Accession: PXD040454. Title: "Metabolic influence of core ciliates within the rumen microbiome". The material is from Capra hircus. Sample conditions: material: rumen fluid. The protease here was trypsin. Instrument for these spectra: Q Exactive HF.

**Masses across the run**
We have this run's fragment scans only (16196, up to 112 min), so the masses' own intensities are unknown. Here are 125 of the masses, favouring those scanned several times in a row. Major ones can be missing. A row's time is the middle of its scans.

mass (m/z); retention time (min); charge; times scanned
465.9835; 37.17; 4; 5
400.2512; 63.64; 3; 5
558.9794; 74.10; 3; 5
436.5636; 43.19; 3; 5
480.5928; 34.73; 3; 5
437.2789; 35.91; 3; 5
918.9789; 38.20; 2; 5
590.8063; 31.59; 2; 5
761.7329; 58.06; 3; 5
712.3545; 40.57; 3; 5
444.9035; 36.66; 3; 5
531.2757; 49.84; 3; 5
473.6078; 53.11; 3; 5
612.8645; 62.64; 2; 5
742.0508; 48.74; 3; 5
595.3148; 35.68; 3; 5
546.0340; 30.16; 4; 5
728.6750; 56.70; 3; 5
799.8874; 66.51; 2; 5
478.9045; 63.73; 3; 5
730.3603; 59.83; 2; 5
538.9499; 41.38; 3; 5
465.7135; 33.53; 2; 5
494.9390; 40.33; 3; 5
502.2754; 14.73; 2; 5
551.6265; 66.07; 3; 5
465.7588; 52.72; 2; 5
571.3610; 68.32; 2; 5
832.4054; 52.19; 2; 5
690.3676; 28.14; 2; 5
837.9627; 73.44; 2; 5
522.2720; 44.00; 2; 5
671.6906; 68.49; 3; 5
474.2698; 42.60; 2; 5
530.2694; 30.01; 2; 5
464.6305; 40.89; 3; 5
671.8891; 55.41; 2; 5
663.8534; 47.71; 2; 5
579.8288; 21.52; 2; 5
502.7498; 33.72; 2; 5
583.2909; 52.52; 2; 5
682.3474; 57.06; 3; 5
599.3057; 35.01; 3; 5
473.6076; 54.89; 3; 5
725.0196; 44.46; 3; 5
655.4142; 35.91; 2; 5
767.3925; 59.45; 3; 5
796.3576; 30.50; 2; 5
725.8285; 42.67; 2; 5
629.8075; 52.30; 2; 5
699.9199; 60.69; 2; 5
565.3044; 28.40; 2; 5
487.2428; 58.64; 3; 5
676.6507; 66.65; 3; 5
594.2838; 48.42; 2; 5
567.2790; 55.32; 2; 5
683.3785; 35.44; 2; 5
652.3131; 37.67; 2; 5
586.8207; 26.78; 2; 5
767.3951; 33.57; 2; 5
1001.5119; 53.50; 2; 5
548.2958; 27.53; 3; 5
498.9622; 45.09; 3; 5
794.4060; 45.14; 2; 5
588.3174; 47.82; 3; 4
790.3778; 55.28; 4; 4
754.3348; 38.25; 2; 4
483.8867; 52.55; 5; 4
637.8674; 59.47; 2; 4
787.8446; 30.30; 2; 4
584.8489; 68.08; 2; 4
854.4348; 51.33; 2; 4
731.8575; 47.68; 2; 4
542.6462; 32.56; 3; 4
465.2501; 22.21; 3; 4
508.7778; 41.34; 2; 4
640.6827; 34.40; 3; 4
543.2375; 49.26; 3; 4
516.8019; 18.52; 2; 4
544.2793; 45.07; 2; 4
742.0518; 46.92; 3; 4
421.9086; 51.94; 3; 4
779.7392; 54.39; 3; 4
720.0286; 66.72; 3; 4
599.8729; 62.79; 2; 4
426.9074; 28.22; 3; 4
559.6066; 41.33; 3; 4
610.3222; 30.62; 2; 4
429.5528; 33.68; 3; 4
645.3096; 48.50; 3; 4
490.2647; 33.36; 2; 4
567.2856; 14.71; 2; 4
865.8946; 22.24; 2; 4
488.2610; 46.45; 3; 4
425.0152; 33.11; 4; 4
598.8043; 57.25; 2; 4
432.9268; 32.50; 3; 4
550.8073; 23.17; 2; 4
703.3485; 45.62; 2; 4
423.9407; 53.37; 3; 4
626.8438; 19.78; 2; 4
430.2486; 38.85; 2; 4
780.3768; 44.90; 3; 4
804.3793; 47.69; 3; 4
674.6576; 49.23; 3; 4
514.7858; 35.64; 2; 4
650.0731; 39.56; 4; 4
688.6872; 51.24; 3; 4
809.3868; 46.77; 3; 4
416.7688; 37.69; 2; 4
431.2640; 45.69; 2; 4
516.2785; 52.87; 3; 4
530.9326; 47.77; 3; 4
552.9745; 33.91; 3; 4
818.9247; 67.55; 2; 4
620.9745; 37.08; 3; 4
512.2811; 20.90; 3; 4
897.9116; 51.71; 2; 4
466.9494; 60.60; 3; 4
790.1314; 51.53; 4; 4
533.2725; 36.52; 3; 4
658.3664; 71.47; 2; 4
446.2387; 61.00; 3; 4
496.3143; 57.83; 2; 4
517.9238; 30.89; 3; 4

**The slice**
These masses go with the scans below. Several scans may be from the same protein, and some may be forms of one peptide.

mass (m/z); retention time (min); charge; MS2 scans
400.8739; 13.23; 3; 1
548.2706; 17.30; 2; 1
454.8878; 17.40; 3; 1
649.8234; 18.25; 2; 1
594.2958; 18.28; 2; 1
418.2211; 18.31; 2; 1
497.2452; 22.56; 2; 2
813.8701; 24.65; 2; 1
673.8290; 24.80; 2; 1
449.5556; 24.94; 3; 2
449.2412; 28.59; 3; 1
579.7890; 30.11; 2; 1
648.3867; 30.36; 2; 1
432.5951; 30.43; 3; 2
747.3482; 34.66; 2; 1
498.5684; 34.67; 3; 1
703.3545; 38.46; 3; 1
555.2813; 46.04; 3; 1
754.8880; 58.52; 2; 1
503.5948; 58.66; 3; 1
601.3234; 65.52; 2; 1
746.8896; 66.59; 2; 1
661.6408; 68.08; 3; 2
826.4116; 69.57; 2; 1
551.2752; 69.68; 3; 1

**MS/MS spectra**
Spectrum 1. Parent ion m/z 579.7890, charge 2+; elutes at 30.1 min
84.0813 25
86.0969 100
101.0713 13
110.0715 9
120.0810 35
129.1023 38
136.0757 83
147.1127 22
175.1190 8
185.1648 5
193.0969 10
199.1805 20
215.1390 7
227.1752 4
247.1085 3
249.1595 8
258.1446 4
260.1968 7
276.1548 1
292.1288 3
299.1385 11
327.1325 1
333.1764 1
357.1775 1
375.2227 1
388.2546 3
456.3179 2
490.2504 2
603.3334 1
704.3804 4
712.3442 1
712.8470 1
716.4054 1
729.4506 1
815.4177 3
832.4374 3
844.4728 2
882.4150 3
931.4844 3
Ion assignments: {"y(1) +K": 147.11, "y(2) +L": 260.20, "y(3) +D": 375.22, "y(4) +D": 490.25, "y(5) +I": 603.33, "y(6) +T": 704.38, "y(7) +Q": 832.44, "b(2) +YY": 327.13, "y(1)-H2O": 129.10, "y(7)-NH3": 815.42, "a(2)": 299.14, "int(TI)": 215.14, "int(YQ)": 292.13, "imm. K-NH3": 84.08, "imm. L/I": 86.10, "imm. Q": 101.07, "imm. Y": 136.08}
ID: YYQTIDDLK (confident)
Source protein: Keratin, type I cytoskeletal 10 (KRT10, A0A452G0P6) (or a close relative)

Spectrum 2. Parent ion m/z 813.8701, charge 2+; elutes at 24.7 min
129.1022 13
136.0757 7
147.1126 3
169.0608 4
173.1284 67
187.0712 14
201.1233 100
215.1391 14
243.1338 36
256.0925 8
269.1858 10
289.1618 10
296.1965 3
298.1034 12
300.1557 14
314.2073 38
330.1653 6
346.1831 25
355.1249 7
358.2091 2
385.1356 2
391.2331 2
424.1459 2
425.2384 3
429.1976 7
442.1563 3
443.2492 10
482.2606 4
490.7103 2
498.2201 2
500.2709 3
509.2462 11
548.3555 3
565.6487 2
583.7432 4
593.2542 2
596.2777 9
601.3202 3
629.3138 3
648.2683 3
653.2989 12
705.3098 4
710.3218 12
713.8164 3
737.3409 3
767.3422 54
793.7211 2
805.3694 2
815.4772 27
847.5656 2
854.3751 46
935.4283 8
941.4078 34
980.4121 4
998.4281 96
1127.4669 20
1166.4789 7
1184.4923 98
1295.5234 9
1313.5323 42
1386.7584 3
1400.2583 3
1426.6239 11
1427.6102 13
Ion assignments: {"y(3) +GGR": 289.16, "y(4) +G": 346.18, "y(5) +Y": 509.25, "y(6) +S": 596.28, "y(7) +G": 653.30, "y(8) +G": 710.32, "y(9) +G": 767.34, "y(10) +S": 854.38, "y(11) +S": 941.41, "y(12) +G": 998.43, "y(13) +E": 1127.47, "y(14) +G": 1184.49, "y(15) +E": 1313.53, "y(16) +L": 1426.62, "y(16)++": 713.82, "b(2) +SL": 201.12, "b(3) +L": 314.21, "b(4) +E": 443.25, "b(5) +G": 500.27, "b(6) +E": 629.31, "y(12)-H2O": 980.41, "y(12)-H2O++": 490.71, "y(14)-H2O": 1166.48, "y(14)-H2O++": 583.74, "y(15)-H2O": 1295.52, "y(15)-H2O++": 648.27, "b(3)-H2O": 296.20, "b(4)-H2O": 425.24, "b(5)-H2O": 482.26, "a(2)": 173.13, "a(6)": 601.32, "int(EG-H2O)": 169.06, "int(EG)": 187.07, "int(LE-CO)": 215.14, "int(LE)": 243.13, "int(LEG)": 300.16, "int(LEGE)": 429.20, "imm. Y": 136.08}
ID: SLLEGEGSSGGGSYGGGR (confident)
Source protein: Keratin, type I cytoskeletal 10 (KRT10, A0A452G0P6) (or a close relative)

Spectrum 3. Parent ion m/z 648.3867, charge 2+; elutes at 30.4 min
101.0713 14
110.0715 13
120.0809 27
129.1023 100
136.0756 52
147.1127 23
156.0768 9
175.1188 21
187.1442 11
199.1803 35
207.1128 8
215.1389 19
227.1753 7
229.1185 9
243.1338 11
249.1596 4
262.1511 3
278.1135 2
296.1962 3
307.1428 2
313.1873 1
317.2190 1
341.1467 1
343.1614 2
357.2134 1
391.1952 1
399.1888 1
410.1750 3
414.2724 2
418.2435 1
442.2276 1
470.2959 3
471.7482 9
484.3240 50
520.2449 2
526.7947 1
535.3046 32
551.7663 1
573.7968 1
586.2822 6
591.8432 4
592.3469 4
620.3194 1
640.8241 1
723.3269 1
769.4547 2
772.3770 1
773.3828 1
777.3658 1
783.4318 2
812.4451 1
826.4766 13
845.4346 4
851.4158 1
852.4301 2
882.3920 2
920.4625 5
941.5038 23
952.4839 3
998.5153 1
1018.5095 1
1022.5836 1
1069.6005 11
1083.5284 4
Ion assignments: {"y(1) +R": 175.12, "y(4) +PLV": 484.32, "y(7) +GID": 769.45, "y(8) +G": 826.48, "y(9) +D": 941.50, "y(10) +K": 1069.60, "y(10)++": 535.30, "y(11)++ +I": 591.84, "b(2) +II": 227.18, "b(4) +KD": 470.30, "b(8)": 812.45, "b(10) +PL": 1022.58, "y(10)-NH3++": 526.79, "a(2)": 199.18, "int(DGGI)": 343.16, "int(IKD)": 357.21, "y(11)++ isotope": 592.35}
ID: IIKDGGIDPLVR (confident)
Source protein: Lactoperoxidase (LPO, A0A452E9Y6)

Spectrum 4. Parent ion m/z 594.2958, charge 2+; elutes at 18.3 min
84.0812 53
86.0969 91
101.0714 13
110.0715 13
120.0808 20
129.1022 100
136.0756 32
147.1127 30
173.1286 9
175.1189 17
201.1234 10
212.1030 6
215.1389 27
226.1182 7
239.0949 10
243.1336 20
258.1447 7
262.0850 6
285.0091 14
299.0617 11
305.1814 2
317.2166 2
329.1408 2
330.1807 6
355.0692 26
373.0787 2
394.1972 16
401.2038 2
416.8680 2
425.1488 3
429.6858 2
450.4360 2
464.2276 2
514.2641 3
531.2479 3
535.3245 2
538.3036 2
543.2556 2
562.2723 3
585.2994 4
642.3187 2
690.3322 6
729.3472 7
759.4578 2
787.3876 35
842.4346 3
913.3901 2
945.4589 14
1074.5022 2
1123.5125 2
Ion assignments: {"y(1) +R": 175.12, "y(4) +C(+57.02)NL": 562.27, "y(5) +Q": 690.33, "y(6) +P": 787.39, "y(6)++": 394.20, "y(8) +GT": 945.46, "y(9) +E": 1074.50, "b(2) +LE": 243.13, "b(4) +GT": 401.20, "y(8)-H2O++": 464.23, "a(2)": 215.14, "imm. L/I": 86.10, "imm. Q": 101.07}
ID: LEGTPQC(+57.02)NLR (fairly confident)
Source protein: Uromodulin (UMOD, A0A8C2P9I7)

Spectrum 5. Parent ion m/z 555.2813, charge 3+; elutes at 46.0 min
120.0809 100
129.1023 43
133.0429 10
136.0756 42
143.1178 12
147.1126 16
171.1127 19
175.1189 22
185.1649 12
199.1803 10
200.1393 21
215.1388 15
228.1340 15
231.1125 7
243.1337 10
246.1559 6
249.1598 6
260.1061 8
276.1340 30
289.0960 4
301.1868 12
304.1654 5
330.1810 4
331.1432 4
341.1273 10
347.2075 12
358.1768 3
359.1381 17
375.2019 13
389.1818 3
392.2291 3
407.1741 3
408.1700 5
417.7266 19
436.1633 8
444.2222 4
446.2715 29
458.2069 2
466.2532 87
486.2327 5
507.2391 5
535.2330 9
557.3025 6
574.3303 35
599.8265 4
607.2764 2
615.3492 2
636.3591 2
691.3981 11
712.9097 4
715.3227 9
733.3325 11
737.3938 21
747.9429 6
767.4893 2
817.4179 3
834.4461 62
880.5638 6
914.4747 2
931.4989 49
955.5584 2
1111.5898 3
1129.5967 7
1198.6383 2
Ion assignments: {"y(1) +R": 175.12, "y(2) +A": 246.16, "y(4) +SL": 446.27, "y(5) +Q": 574.33, "y(6) +Y": 737.39, "y(7) +P": 834.45, "y(7)++": 417.73, "y(8) +P": 931.50, "y(8)++": 466.25, "y(10) +PT": 1129.60, "b(3) +AGF": 276.13, "b(4) +V": 375.20, "b(5) +C(+57.02)": 535.23, "b(7) +PT": 733.33, "y(5)-NH3": 557.30, "y(7)-NH3": 817.42, "y(8)-NH3": 914.47, "y(10)-H2O": 1111.59, "b(7)-H2O": 715.32, "a(4)": 347.21, "a(5)": 507.24, "int(VC(+57.02))": 260.11, "int(GFV)": 304.17, "int(C(+57.02)PT-H2O)": 341.13, "int(PPY)": 358.18, "int(C(+57.02)PT)": 359.14, "int(PYQ)": 389.18, "int(FVC(+57.02))": 407.17, "int(VC(+57.02)PT)": 458.21, "int(PPYQ)": 486.23, "imm. F": 120.08, "imm. C(cam)": 133.04, "imm. Y": 136.08}
ID: AGFVC(+57.02)PTPPYQSLAR (confident)
Source protein: Lactoperoxidase (LPO, A0A452E9Y6)

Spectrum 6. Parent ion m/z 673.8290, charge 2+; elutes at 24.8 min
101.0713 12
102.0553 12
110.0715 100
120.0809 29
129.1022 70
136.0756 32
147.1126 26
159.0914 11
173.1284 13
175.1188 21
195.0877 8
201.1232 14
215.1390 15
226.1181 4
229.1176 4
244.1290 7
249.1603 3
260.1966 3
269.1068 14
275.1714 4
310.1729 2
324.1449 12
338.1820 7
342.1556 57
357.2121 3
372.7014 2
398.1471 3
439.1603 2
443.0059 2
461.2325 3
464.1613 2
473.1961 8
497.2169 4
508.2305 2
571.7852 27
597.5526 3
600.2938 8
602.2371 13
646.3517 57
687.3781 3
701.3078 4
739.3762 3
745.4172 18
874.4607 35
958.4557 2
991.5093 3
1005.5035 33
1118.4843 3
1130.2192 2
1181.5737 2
Ion assignments: {"y(1) +R": 175.12, "y(6)": 646.35, "y(7) +V": 745.42, "y(8) +E": 874.46, "y(9) +M": 1005.50, "y(10)++ +H": 571.79, "y(11)++ +G": 600.29, "b(3) +FGH": 342.16, "b(4) +M": 473.20, "b(5) +E": 602.24, "b(6) +V": 701.31, "y(11)-H2O": 1181.57, "b(3)-H2O": 324.14, "int(TV-CO)": 173.13, "int(GH)": 195.09, "int(TV)": 201.12, "int(EV)": 229.12, "int(HM)": 269.11, "int(HME)": 398.15, "int(HMEV)": 497.22, "imm. E": 102.06, "imm. H": 110.07, "imm. F": 120.08}
ID: FGHMEVPSTVSR (confident)
Source protein: Lactoperoxidase (LPO, A0A452E9Y6)

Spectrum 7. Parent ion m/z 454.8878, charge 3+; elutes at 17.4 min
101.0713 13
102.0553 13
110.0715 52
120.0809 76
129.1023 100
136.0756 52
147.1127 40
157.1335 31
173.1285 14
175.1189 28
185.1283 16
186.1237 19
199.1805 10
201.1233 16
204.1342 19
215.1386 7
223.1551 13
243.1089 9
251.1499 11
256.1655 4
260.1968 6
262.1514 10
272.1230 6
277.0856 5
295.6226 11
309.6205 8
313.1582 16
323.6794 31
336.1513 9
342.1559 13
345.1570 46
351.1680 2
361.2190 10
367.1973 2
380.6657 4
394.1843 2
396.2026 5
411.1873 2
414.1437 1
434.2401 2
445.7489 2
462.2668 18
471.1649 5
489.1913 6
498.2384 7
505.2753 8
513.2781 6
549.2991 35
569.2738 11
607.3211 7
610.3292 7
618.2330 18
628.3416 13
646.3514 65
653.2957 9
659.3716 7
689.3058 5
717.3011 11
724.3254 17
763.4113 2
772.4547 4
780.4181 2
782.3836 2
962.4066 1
Relative to scan 6, this peptide measures about 16.00 Da heavier. Shared peaks include scan 6's b(3), y(1) and y(6). Moved by the same mass: that scan's b(4) to 489.19, b(5) to 618.23, b(6) to 717.30.
Ion assignments: {"y(1) +R": 175.12, "y(2) +S": 262.15, "y(3) +V": 361.22, "y(4) +T": 462.27, "y(5) +S": 549.30, "y(6) +P": 646.35, "y(6)++": 323.68, "b(3) +FGH": 342.16, "b(4) +M(+15.99)": 489.19, "b(5) +E": 618.23, "b(5)++": 309.62, "b(6) +V": 717.30, "y(6)-H2O": 628.34, "a(6)": 689.31, "int(HM(+15.99)E)": 414.14, "int(GHM(+15.99)E)": 471.16, "imm. E": 102.06, "imm. H": 110.07, "imm. F": 120.08}
ID: FGHM(+15.99)EVPSTVSR (confident)
Source protein: Lactoperoxidase (LPO, A0A452E9Y6)

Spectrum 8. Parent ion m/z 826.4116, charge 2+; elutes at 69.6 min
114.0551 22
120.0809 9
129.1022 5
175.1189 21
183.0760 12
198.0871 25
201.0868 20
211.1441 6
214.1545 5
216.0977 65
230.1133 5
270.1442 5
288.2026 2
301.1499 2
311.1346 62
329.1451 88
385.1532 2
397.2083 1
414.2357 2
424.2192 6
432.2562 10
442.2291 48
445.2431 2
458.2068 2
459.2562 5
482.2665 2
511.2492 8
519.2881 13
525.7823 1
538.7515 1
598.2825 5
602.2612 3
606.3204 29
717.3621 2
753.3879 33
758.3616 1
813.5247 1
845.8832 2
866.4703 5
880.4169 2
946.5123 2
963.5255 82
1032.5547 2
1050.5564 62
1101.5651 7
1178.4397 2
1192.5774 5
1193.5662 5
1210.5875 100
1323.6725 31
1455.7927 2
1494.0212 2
Ion assignments: {"y(1) +R": 175.12, "y(2) +L": 288.20, "y(4) +GS": 432.26, "y(5) +S": 519.29, "y(6) +S": 606.32, "y(7) +F": 753.39, "y(8) +I": 866.47, "y(9) +P": 963.53, "y(9)++": 482.27, "y(10) +S": 1050.56, "y(10)++": 525.78, "y(11) +C(+57.02)": 1210.59, "y(12) +L": 1323.67, "b(1) +(+42.01)-A": 114.06, "b(2) +S": 201.09, "b(3) +Q": 329.15, "b(4) +L": 442.23, "b(5) +C(+57.02)": 602.26, "y(10)-H2O": 1032.55, "y(11)-H2O": 1192.58, "y(11)-NH3": 1193.57, "y(13)-H2O++": 717.36, "b(2)-H2O": 183.08, "b(3)-H2O": 311.13, "b(4)-H2O": 424.22, "a(3)": 301.15, "a(4)": 414.24, "int(SQ-H2O)": 198.09, "int(PI)": 211.14, "int(SQ)": 216.10, "int(SPIF)": 445.24, "int(LC(+57.02)SP)": 458.21, "imm. F": 120.08}
ID: (+42.01)-ASQLC(+57.02)SPIFSSGSLR (confident)
Source protein: Keratin 36 (KRT36, A0A452FUX2) (or a close relative)

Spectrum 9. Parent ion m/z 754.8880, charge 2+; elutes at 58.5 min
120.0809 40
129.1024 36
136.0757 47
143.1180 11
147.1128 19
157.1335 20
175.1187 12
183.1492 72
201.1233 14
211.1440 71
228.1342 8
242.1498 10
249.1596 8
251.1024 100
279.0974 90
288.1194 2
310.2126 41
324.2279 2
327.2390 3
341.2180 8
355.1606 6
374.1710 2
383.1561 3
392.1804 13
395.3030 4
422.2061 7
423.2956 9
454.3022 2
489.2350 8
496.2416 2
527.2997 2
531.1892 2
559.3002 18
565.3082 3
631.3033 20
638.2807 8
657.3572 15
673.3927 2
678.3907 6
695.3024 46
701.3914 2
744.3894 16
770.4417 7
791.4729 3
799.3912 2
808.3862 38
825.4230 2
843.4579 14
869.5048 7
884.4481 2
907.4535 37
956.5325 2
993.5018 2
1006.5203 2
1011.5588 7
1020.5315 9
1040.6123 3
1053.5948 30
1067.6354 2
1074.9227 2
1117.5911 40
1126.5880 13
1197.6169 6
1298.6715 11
Ion assignments: {"y(1) +K": 147.11, "y(3) +M(+15.99)Q": 422.21, "y(5) +SE": 638.28, "y(6) +G": 695.30, "y(7) +L": 808.39, "y(8) +V": 907.45, "y(9) +I": 1020.53, "y(10) +P": 1117.59, "y(10)++": 559.30, "b(2) +DY": 279.10, "b(3) +L": 392.18, "b(4) +P": 489.24, "b(6) +IV": 701.39, "y(1)-H2O": 129.10, "y(6)-CH4SO": 631.30, "y(7)-CH4SO": 744.39, "y(8)-CH4SO": 843.46, "y(10)-CH4SO": 1053.59, "y(10)-CH4SO++": 527.30, "b(3)-H2O": 374.17, "a(2)": 251.10, "a(6)": 673.39, "int(LP-CO)": 183.15, "int(LP)": 211.14, "int(PIV)": 310.21, "int(LPI)": 324.23, "int(LPIV)": 423.30, "imm. Y": 136.08}
ID: DYLPIVLGSEM(+15.99)QK (confident)
Source protein: Lactoperoxidase (LPO, A0A452E9Y6)

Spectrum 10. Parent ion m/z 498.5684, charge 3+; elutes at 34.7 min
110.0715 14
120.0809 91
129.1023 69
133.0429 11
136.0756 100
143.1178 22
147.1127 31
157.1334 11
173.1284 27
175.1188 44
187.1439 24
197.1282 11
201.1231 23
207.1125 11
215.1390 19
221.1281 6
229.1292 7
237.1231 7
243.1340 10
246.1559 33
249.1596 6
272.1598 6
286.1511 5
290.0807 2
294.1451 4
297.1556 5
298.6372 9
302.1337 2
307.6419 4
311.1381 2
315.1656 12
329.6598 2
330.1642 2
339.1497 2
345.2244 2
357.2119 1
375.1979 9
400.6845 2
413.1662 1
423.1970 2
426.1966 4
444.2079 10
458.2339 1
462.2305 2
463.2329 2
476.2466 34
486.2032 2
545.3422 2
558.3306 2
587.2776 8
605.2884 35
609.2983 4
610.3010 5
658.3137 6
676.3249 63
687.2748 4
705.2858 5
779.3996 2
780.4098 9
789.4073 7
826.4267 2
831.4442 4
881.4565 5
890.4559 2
Ion assignments: {"y(1) +R": 175.12, "y(2) +A": 246.16, "y(3) +E": 375.20, "y(4) +T": 476.25, "y(5) +E": 605.29, "y(6) +A": 676.32, "y(7) +L": 789.41, "y(8) +T": 890.46, "b(3) +NSL": 315.17, "b(4) +E": 444.21, "b(6) +C(+57.02)T": 705.29, "y(2)-NH3": 229.13, "y(4)-H2O": 458.23, "y(5)-H2O": 587.28, "y(5)-H2O++": 294.15, "y(6)-H2O": 658.31, "y(6)-H2O++": 329.66, "b(3)-H2O": 297.16, "b(4)-H2O": 426.20, "b(6)-H2O": 687.27, "int(AET)": 302.13, "int(SLE)": 330.16, "imm. C(cam)": 133.04}
ID: NSLEC(+57.02)TLAETEAR (confident)
Source protein: Keratin 36 (KRT36, A0A452FUX2) (or a close relative)

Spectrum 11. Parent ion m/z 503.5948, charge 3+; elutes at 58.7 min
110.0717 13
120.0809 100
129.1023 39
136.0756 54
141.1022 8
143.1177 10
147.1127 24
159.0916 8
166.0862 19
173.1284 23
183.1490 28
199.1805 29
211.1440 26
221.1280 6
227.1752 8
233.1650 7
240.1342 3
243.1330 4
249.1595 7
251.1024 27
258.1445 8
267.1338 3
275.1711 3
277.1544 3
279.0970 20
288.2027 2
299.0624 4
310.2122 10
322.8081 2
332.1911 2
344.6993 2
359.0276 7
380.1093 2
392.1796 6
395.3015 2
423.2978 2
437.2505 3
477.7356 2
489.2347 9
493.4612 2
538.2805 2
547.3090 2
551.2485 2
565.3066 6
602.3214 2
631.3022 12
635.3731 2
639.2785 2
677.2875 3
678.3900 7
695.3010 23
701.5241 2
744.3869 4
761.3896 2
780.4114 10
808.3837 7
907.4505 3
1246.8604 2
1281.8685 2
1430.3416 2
The same neutral mass as scan 9, in a different charge state and at about the same time. Shared peaks include that scan's b(2), b(3), b(4), y(1), y(6), y(7) and y(8).
Ion assignments: {"y(1) +K": 147.11, "y(2) +Q": 275.17, "y(4) +EM(+15.99)": 551.25, "y(6) +GS": 695.30, "y(7) +L": 808.38, "y(8) +V": 907.45, "b(2) +DY": 279.10, "b(3) +L": 392.18, "b(4) +P": 489.23, "b(5) +I": 602.32, "y(1)-H2O": 129.10, "y(2)-NH3": 258.14, "y(6)-CH4SO": 631.30, "y(6)-H2O": 677.29, "y(7)-CH4SO": 744.39, "a(2)": 251.10, "int(PIV)": 310.21, "int(LPIV)": 423.30, "imm. Y": 136.08}
ID: DYLPIVLGSEM(+15.99)QK (confident)
Source protein: Lactoperoxidase (LPO, A0A452E9Y6)

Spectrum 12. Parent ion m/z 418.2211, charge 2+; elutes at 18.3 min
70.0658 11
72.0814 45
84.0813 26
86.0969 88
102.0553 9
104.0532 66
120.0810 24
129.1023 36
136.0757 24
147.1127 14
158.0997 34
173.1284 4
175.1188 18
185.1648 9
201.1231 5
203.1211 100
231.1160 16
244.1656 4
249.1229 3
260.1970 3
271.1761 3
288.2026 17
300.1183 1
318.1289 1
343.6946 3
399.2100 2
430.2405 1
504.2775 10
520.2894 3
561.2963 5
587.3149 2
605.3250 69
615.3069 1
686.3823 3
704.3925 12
Ion assignments: {"y(1) +R": 175.12, "y(2) +L": 288.20, "y(4) +SE": 504.28, "y(5) +T": 605.33, "y(6) +V": 704.39, "b(2) +MV": 231.12, "y(2)-NH3": 271.18, "y(5)-H2O": 587.31, "y(6)-H2O": 686.38, "y(6)-H2O++": 343.69, "a(2)": 203.12, "int(VT-CO)": 173.13, "int(VT)": 201.12, "int(TSE-H2O)": 300.12, "int(TSE)": 318.13, "imm. V": 72.08, "imm. L/I": 86.10, "imm. E": 102.06, "imm. M": 104.05}
ID: MVTSELR (confident)
Source protein: Lactoperoxidase (LPO, A0A452E9Y6)

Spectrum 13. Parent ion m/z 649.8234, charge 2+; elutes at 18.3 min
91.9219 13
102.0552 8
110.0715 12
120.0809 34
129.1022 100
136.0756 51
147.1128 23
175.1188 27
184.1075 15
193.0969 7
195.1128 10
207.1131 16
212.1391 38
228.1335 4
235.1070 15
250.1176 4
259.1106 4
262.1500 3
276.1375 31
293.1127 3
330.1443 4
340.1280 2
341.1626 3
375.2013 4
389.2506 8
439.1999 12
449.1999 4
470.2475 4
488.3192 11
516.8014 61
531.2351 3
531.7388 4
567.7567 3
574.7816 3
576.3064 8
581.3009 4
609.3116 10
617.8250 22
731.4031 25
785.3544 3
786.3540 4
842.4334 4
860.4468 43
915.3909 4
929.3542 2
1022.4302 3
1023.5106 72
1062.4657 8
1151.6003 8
Ion assignments: {"y(1) +R": 175.12, "y(3) +TL": 389.25, "y(4) +V": 488.32, "y(6) +NE": 731.40, "y(7) +E": 860.45, "y(8) +Y": 1023.51, "y(9) +K": 1151.60, "y(9)++": 576.31, "b(2) +M(+15.99)K": 276.14, "b(3) +Y": 439.20, "y(7)-H2O": 842.43, "b(2)-CH4SO": 212.14, "b(2)-NH3": 259.11, "b(3)-CH4SO": 375.20, "precursor-CH4SO++": 617.83, "imm. E": 102.06, "imm. Y": 136.08}
ID: M(+15.99)KYENEVTLR (fairly confident)
Source protein: Keratin, type I cytoskeletal 10 (KRT10, A0A452G0P6) (or a close relative)

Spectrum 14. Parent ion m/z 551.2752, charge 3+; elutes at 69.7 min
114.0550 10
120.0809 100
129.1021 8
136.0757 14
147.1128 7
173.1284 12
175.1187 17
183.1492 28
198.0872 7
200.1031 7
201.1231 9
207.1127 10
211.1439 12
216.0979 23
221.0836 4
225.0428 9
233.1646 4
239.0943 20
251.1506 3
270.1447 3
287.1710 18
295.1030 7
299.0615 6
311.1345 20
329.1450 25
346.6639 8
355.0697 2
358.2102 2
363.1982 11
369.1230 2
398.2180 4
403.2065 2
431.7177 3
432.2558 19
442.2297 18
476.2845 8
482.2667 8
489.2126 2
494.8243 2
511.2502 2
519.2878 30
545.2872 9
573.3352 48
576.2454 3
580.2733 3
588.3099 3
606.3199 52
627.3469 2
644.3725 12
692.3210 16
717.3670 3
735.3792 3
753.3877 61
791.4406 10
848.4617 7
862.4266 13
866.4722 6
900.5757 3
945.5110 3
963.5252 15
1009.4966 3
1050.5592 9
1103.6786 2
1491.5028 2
The same neutral mass as scan 8, at another charge and at about the same time. The peaks in common include that scan's y(4), y(5), y(6), y(7), y(8), y(9), y(9)++ and y(10).
Ion assignments: {"y(1) +R": 175.12, "y(4) +GSL": 432.26, "y(5) +S": 519.29, "y(6) +S": 606.32, "y(7) +F": 753.39, "y(8) +I": 866.47, "y(9) +P": 963.53, "y(9)++": 482.27, "y(10) +S": 1050.56, "b(1) +(+42.01)-A": 114.06, "b(3) +SQ": 329.15, "b(4) +L": 442.23, "y(3)-NH3": 358.21, "y(6)-H2O": 588.31, "y(7)-H2O": 735.38, "y(8)-H2O": 848.46, "y(9)-H2O": 945.51, "y(13)-H2O++": 717.37, "b(3)-H2O": 311.13, "int(SL-CO)": 173.13, "int(PI-CO)": 183.15, "int(SQ-H2O)": 198.09, "int(SL)": 201.12, "int(PI)": 211.14, "int(SQ)": 216.10, "int(SQLC(+57.02))": 489.21, "imm. F": 120.08}
ID: (+42.01)-ASQLC(+57.02)SPIFSSGSLR (confident)
Source protein: Keratin 36 (KRT36, A0A452FUX2) (or a close relative)

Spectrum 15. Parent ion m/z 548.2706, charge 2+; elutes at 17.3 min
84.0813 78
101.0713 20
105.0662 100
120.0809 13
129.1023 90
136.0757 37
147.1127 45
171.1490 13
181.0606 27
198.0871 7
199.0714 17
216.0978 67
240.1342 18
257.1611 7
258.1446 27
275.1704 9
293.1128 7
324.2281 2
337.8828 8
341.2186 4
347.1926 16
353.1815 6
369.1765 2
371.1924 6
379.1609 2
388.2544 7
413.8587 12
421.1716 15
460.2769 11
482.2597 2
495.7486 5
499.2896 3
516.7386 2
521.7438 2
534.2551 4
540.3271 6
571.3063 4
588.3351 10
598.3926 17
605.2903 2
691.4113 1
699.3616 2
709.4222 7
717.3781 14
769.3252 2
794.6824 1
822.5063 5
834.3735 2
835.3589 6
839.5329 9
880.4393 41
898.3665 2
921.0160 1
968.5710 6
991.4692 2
Ion assignments: {"y(1) +K": 147.11, "y(3) +AE": 347.19, "y(4) +L": 460.28, "y(5) +Q": 588.34, "y(6) +E": 717.38, "y(7) +Y": 880.44, "b(2) +SQ": 216.10, "b(3) +Y": 379.16, "y(1)-H2O": 129.10, "y(2)-H2O": 258.14, "y(5)-NH3": 571.31, "y(6)-H2O": 699.36, "y(8)-NH3": 991.47, "y(8)-H2O++": 495.75, "b(2)-H2O": 198.09, "b(2)-NH3": 199.07, "int(EQL-H2O)": 353.18, "int(EQL)": 371.19, "int(QYE)": 421.17, "int(YEQL)": 534.26, "imm. K-NH3": 84.08, "imm. Q": 101.07, "imm. Y": 136.08}
ID: SQYEQLAEK (confident)
Source protein: Keratin, type I cytoskeletal 10 (KRT10, A0A452G0P6) (or a close relative)

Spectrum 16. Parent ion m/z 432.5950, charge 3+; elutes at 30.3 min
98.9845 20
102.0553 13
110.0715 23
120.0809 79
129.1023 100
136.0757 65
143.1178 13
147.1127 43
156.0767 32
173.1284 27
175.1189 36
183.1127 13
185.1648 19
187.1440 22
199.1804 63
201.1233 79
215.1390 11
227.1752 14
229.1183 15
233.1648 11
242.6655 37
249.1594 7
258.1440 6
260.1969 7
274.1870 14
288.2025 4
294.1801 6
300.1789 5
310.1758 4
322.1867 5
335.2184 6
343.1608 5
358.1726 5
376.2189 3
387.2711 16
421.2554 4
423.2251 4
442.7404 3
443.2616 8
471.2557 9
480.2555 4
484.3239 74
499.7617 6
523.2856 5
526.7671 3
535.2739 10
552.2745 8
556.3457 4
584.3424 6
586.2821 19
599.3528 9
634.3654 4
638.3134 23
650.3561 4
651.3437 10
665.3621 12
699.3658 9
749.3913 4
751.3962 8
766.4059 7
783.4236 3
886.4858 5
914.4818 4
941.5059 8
Same neutral mass as scan 3, at another charge and at about the same time. The peaks in common include scan 3's b(2), y(1), y(4) and y(9).
Ion assignments: {"y(1) +R": 175.12, "y(2) +V": 274.19, "y(3) +L": 387.27, "y(4) +P": 484.32, "y(4)++": 242.67, "y(5) +D": 599.35, "y(5)++": 300.18, "y(9)": 941.51, "y(9)++": 471.26, "b(2) +II": 227.18, "b(6)": 584.34, "a(2)": 199.18, "a(6)": 556.35, "int(DGGI)": 343.16, "int(KDGG)": 358.17}
ID: IIKDGGIDPLVR (confident)
Source protein: Lactoperoxidase (LPO, A0A452E9Y6)

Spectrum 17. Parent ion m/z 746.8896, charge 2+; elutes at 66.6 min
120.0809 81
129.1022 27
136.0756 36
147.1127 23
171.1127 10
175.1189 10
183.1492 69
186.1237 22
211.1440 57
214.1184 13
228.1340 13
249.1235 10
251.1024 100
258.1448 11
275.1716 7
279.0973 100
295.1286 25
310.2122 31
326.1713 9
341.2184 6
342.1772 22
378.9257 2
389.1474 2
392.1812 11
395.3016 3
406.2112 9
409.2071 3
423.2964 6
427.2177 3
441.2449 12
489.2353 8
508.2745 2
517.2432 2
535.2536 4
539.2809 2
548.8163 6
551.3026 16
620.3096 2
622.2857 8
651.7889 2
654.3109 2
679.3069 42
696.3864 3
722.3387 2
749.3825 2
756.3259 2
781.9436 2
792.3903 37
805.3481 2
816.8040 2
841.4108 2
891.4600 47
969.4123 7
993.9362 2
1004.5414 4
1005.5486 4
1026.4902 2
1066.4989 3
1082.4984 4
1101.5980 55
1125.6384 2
Relative to scan 9, this peptide measures about 16.00 Da lighter. Shared peaks include that scan's b(2), b(3), b(4) and y(1). Moved by the same mass: scan 9's y(3) to 406.21, y(5) to 622.29, y(6) to 679.31, y(7) to 792.39, y(8) to 891.46.
Ion assignments: {"y(1) +K": 147.11, "y(2) +Q": 275.17, "y(3) +M": 406.21, "y(4) +E": 535.25, "y(5) +S": 622.29, "y(6) +G": 679.31, "y(7) +L": 792.39, "y(8) +V": 891.46, "y(9) +I": 1004.54, "y(10) +P": 1101.60, "y(10)++": 551.30, "b(2) +DY": 279.10, "b(3) +L": 392.18, "b(4) +P": 489.24, "y(1)-H2O": 129.10, "y(2)-NH3": 258.14, "y(4)-H2O": 517.24, "a(2)": 251.10, "int(LG)": 171.11, "int(LP-CO)": 183.15, "int(LP)": 211.14, "int(PIV)": 310.21, "int(EMQ)": 389.15, "int(LPIV)": 423.30, "imm. Y": 136.08, "y(9) isotope": 1005.55}
ID: DYLPIVLGSEMQK (confident)
Source protein: Lactoperoxidase (LPO, A0A452E9Y6)

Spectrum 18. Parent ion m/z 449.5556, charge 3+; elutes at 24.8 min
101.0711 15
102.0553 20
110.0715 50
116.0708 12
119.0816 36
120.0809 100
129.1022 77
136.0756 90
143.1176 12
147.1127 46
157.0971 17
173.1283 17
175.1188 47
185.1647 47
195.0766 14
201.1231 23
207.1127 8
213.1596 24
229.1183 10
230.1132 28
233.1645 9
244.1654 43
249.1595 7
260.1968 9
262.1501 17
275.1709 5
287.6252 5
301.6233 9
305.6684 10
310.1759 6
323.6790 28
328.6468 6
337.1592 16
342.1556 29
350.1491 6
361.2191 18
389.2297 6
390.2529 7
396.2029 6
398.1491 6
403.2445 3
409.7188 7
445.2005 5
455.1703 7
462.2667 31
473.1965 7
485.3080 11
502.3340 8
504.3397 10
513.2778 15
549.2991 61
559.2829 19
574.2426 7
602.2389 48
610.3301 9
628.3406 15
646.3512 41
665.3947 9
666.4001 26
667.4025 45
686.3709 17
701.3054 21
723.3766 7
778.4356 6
The same neutral mass as scan 6, in a different charge state and at about the same time. Recurring here: that scan's b(3), b(4), b(5), b(6), y(1) and y(6).
Ion assignments: {"y(1) +R": 175.12, "y(2) +S": 262.15, "y(3) +V": 361.22, "y(4) +T": 462.27, "y(5) +S": 549.30, "y(6) +P": 646.35, "y(6)++": 323.68, "b(3) +FGH": 342.16, "b(4) +M": 473.20, "b(5) +E": 602.24, "b(5)++": 301.62, "b(6) +V": 701.31, "y(6)-H2O": 628.34, "a(4)": 445.20, "a(5)": 574.24, "int(HME)": 398.15, "int(GHME)": 455.17, "imm. E": 102.06, "imm. H": 110.07, "imm. F": 120.08}
ID: FGHMEVPSTVSR (confident)
Source protein: Lactoperoxidase (LPO, A0A452E9Y6)

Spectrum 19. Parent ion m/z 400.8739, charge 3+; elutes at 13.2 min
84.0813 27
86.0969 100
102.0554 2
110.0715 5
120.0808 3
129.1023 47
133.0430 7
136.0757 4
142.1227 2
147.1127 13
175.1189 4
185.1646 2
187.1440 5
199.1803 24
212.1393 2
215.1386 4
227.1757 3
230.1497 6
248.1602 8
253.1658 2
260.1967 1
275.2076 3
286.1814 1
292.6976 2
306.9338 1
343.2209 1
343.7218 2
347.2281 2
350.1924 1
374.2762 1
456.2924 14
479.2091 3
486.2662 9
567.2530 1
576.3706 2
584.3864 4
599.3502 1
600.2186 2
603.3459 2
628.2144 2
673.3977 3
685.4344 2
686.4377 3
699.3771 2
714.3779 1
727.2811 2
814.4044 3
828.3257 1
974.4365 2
Ion assignments: {"y(1) +K": 147.11, "y(2) +T": 248.16, "y(3) +V": 347.23, "y(6) +NTH": 699.38, "y(6)++": 350.19, "y(7) +D": 814.40, "y(8) +C(+57.02)": 974.44, "b(2) +LI": 227.18, "y(1)-H2O": 129.10, "y(2)-H2O": 230.15, "y(8)-NH3++": 479.21, "a(2)": 199.18, "imm. K-NH3": 84.08, "imm. L/I": 86.10, "imm. H": 110.07, "imm. C(cam)": 133.04}
ID: LIC(+57.02)DNTHVTK (confident)
Source protein: Lactoperoxidase (LPO, A0A452E9Y6)
Apparently also in the isolation window: LRSEIDNVKK [z=3] - y(2) 275.21, y(3) 374.28, b(4) 486.27, b(5) 599.35, y(5) 603.35, b(6) 714.38

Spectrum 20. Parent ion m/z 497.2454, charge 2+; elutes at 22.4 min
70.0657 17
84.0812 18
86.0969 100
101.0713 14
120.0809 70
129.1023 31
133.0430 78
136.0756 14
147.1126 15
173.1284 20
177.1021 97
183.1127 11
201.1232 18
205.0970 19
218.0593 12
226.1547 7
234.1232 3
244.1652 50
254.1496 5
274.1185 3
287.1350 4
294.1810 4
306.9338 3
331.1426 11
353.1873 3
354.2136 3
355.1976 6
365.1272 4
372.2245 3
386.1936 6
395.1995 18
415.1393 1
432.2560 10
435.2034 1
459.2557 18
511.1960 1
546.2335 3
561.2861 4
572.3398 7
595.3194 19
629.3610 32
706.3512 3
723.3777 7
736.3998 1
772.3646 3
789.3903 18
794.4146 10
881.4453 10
Ion assignments: {"y(1) +K": 147.11, "y(2) +P": 244.17, "y(3) +Q": 372.22, "y(4) +S": 459.26, "y(5) +L": 572.34, "y(6) +G": 629.36, "y(7) +C(+57.02)": 789.39, "y(7)++": 395.20, "b(2) +GF": 205.10, "b(3) +C(+57.02)": 365.13, "y(1)-H2O": 129.10, "y(2)-H2O": 226.15, "y(3)-H2O": 354.21, "y(3)-NH3": 355.20, "y(7)-NH3": 772.36, "y(7)-H2O++": 386.19, "a(2)": 177.10, "int(LS-CO)": 173.13, "int(LS-H2O)": 183.11, "int(LS)": 201.12, "int(C(+57.02)G)": 218.06, "int(C(+57.02)GL)": 331.14, "imm. P": 70.07, "imm. K-NH3": 84.08, "imm. L/I": 86.10, "imm. Q": 101.07, "imm. F": 120.08, "imm. C(cam)": 133.04}
ID: GFC(+57.02)GLSQPK (confident)
Source protein: Lactoperoxidase (LPO, A0A452E9Y6)

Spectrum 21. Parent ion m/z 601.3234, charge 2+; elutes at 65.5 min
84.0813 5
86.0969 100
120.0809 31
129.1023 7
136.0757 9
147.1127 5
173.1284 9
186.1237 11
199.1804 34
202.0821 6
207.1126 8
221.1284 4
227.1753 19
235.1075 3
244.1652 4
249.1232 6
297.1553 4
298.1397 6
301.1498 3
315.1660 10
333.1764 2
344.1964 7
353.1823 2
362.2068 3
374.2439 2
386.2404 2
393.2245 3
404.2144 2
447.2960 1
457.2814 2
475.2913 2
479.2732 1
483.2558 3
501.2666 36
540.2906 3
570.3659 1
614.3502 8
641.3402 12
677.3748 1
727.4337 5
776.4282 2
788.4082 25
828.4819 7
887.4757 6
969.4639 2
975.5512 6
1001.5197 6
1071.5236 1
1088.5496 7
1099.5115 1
Ion assignments: {"y(3) +AFR": 393.22, "y(4) +F": 540.29, "y(5) +T": 641.34, "y(6) +F": 788.41, "y(7) +V": 887.48, "y(8) +N": 1001.52, "y(8)++": 501.27, "y(9) +S": 1088.55, "b(3) +ISN": 315.17, "y(9)-NH3": 1071.52, "b(3)-H2O": 297.16, "b(3)-NH3": 298.14, "a(2)": 173.13, "int(SN)": 202.08, "int(FT-CO)": 221.13, "int(FT)": 249.12, "int(SNV)": 301.15, "imm. L/I": 86.10, "imm. F": 120.08}
ID: ISNVFTFAFR (confident)
Source protein: Lactoperoxidase (LPO, A0A452E9Y6)

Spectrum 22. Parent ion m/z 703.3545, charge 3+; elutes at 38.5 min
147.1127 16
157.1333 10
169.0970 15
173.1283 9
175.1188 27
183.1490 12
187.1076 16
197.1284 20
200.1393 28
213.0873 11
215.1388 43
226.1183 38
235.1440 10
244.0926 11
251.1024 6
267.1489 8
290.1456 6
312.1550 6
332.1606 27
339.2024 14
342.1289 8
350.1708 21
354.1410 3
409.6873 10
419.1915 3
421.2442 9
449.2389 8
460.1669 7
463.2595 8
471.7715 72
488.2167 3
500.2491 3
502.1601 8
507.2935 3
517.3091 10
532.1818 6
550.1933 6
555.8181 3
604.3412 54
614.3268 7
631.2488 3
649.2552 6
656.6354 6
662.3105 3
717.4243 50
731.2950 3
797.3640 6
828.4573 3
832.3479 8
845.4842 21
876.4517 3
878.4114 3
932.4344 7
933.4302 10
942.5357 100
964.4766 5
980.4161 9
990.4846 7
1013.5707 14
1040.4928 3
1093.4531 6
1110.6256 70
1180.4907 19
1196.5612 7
Ion assignments: {"y(1) +R": 175.12, "y(4) +TQI": 517.31, "y(5) +S": 604.34, "y(6) +L": 717.42, "y(7) +Q": 845.48, "y(8) +P": 942.54, "y(8)++": 471.77, "y(9) +A": 1013.57, "y(9)++": 507.29, "y(10) +P": 1110.63, "y(10)++": 555.82, "b(2) +VS": 187.11, "b(3) +Y": 350.17, "b(4) +V": 449.24, "y(7)-NH3": 828.46, "y(8)-NH3++": 463.26, "b(2)-H2O": 169.10, "b(3)-H2O": 332.16, "b(7)-H2O": 662.31, "b(10)-H2O": 980.42, "a(4)": 421.24, "int(PQ)": 226.12, "int(SY)": 251.10, "int(PQL)": 339.20}
ID: VSYVSSGSC(+57.02)APAPQLSTQIR (confident)
Source protein: Keratin 36 (KRT36, A0A452FUX2) (or a close relative)

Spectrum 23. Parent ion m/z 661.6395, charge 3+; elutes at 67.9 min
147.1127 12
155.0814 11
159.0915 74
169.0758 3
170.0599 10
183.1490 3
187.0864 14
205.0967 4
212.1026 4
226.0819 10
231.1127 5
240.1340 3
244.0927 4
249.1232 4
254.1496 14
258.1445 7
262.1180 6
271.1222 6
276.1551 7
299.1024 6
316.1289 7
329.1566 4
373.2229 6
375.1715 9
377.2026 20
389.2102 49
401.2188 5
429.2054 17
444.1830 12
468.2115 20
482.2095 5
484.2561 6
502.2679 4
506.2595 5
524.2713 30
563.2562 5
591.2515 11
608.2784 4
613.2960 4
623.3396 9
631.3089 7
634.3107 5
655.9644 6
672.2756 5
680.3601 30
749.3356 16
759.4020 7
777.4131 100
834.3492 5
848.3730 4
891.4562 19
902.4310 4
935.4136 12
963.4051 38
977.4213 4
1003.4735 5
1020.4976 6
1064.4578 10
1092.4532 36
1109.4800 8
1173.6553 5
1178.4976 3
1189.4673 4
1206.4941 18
Ion assignments: {"y(1) +K": 147.11, "y(2) +E": 276.16, "y(3) +T": 377.20, "y(4) +F": 524.27, "y(5) +V": 623.34, "y(6) +G": 680.36, "y(7) +P": 777.41, "y(7)++": 389.21, "y(8) +N": 891.46, "y(9) +E": 1020.50, "b(4)": 444.18, "b(5) +F": 591.25, "b(7) +WW": 963.41, "b(7)++": 482.21, "b(8) +E": 1092.45, "b(9) +N": 1206.49, "y(2)-H2O": 258.14, "y(4)-H2O": 506.26, "y(7)-H2O": 759.40, "y(9)-NH3": 1003.47, "b(9)-NH3": 1189.47, "b(11)-NH3++": 672.28, "a(5)": 563.26, "a(7)": 935.41, "a(8)": 1064.46, "a(9)": 1178.50, "precursor-NH3+++": 655.96, "int(PG)": 155.08, "int(NP)": 212.10, "int(EN-H2O)": 226.08, "int(FT-H2O)": 231.11, "int(EN)": 244.09, "int(FT)": 249.12, "int(PGV)": 254.15, "int(WE)": 316.13, "int(GDR)": 329.16, "int(PGVF)": 401.22, "int(PGVFT)": 502.27, "int(PGVFTE)": 631.31, "imm. W": 159.09}
ID: DGDRFWWENPGVFTEK (confident)
Source protein: Lactoperoxidase (LPO, A0A452E9Y6)

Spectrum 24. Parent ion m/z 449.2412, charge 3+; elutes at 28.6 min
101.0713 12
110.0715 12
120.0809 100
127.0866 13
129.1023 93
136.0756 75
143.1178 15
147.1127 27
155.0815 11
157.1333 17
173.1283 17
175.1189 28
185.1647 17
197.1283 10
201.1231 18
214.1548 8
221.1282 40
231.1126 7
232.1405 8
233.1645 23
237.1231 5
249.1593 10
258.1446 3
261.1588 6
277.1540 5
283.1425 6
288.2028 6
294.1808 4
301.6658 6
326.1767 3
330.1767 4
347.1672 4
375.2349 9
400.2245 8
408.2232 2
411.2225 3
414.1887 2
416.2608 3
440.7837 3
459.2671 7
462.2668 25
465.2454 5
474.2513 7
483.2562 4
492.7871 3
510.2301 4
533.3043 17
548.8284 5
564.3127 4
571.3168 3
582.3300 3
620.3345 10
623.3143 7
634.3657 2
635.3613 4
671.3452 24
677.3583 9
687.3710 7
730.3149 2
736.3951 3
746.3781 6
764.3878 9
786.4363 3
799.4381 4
Ion assignments: {"y(1) +R": 175.12, "y(2) +I": 288.20, "y(3) +S": 375.23, "y(4) +S": 462.27, "y(5) +A": 533.30, "y(6) +S": 620.33, "y(7) +G": 677.36, "y(8) +S": 764.39, "b(2) +GP": 155.08, "b(6)": 483.26, "b(7) +V": 582.33, "y(6)-H2O++": 301.67, "y(7)-H2O++": 330.18, "y(8)-H2O": 746.38, "b(5)-H2O": 408.22, "b(6)-H2O": 465.25, "b(7)-H2O": 564.31, "a(2)": 127.09}
ID: GPSLAGVSGSASSIR (confident)
Source protein: Keratin 36 (KRT36, A0A452FUX2) (or a close relative)

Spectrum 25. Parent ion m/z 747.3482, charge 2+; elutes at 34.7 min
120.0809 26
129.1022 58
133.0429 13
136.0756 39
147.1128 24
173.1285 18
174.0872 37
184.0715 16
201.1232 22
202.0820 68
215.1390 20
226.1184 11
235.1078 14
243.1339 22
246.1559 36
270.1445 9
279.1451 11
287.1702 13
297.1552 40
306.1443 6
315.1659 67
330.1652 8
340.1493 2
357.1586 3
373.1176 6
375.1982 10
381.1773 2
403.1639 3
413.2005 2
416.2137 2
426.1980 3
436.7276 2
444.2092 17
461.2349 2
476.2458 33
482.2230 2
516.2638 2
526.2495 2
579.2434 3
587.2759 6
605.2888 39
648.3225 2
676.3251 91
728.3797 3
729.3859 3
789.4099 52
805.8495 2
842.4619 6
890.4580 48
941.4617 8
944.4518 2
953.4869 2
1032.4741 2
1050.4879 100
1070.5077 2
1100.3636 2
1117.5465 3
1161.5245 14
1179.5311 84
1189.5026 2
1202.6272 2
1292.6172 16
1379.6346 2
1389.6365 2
Same neutral mass as scan 10, at another charge and at about the same time. Recurring here: scan 10's b(4), y(2), y(3), y(4), y(5), y(6), y(7) and y(8).
Ion assignments: {"y(2) +AR": 246.16, "y(3) +E": 375.20, "y(4) +T": 476.25, "y(5) +E": 605.29, "y(6) +A": 676.33, "y(7) +L": 789.41, "y(8) +T": 890.46, "y(9) +C(+57.02)": 1050.49, "y(10) +E": 1179.53, "y(11) +L": 1292.62, "y(12) +S": 1379.63, "b(2) +NS": 202.08, "b(3) +L": 315.17, "b(4) +E": 444.21, "y(5)-H2O": 587.28, "y(8)-H2O++": 436.73, "y(9)-H2O": 1032.47, "y(10)-H2O": 1161.52, "b(2)-H2O": 184.07, "b(3)-H2O": 297.16, "b(4)-H2O": 426.20, "a(2)": 174.09, "a(3)": 287.17, "a(4)": 416.21, "int(SL-CO)": 173.13, "int(SL)": 201.12, "int(TL)": 215.14, "int(LE)": 243.13, "int(SLE)": 330.17, "int(LEC(+57.02))": 403.16, "imm. C(cam)": 133.04}
ID: NSLEC(+57.02)TLAETEAR (confident)
Source protein: Keratin 36 (KRT36, A0A452FUX2) (or a close relative)

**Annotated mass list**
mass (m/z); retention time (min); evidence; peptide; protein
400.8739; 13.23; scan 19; LIC(+57.02)DNTHVTK; LPO
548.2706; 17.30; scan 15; SQYEQLAEK; KRT10 (or a close relative)
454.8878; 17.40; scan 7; FGHM(+15.99)EVPSTVSR; LPO
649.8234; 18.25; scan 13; M(+15.99)KYENEVTLR; KRT10 (or a close relative)
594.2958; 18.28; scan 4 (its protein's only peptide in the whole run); LEGTPQC(+57.02)NLR; UMOD (rests on one peptide)
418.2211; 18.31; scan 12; MVTSELR; LPO
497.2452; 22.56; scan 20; GFC(+57.02)GLSQPK; LPO
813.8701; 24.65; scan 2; SLLEGEGSSGGGSYGGGR; KRT10 (or a close relative)
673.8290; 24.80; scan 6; FGHMEVPSTVSR; LPO
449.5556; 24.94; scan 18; FGHMEVPSTVSR; LPO
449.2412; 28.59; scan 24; GPSLAGVSGSASSIR; KRT36 (or a close relative)
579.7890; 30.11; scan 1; YYQTIDDLK; KRT10 (or a close relative)
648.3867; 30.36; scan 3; IIKDGGIDPLVR; LPO
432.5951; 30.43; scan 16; IIKDGGIDPLVR; LPO
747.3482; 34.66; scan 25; NSLEC(+57.02)TLAETEAR; KRT36 (or a close relative)
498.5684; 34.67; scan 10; NSLEC(+57.02)TLAETEAR; KRT36 (or a close relative)
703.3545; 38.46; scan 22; VSYVSSGSC(+57.02)APAPQLSTQIR; KRT36 (or a close relative)
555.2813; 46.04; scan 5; AGFVC(+57.02)PTPPYQSLAR; LPO
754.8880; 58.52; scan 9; DYLPIVLGSEM(+15.99)QK; LPO
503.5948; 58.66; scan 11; DYLPIVLGSEM(+15.99)QK; LPO
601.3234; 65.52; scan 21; ISNVFTFAFR; LPO
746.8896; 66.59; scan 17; DYLPIVLGSEMQK; LPO
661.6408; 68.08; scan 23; DGDRFWWENPGVFTEK; LPO
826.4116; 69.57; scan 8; (+42.01)-ASQLC(+57.02)SPIFSSGSLR; KRT36 (or a close relative)
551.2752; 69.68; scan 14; (+42.01)-ASQLC(+57.02)SPIFSSGSLR; KRT36 (or a close relative)

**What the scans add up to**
- Scans 1, 2, 13 and 15: 4 peptides of Keratin, type I cytoskeletal 10 (KRT10, A0A452G0P6). These scans cover residues 182-190, 219-228, 306-314 and 434-451 of its 564 residues.
- Scans 3, 5, 6, 7, 9, 11, 12, 16, 17, 18, 19, 20, 21 and 23: 9 peptides of Lactoperoxidase (LPO, A0A452E9Y6). These scans cover residues 280-294, 428-440, 456-477, 503-514, 529-535, 571-579, 641-656 and 669-678 of its 712 residues.
- Scans 8, 10, 14, 22, 24 and 25: 4 peptides of Keratin 36 (KRT36, A0A452FUX2). These scans cover residues 2-16, 39-53, 331-343 and 419-438 of its 459 residues.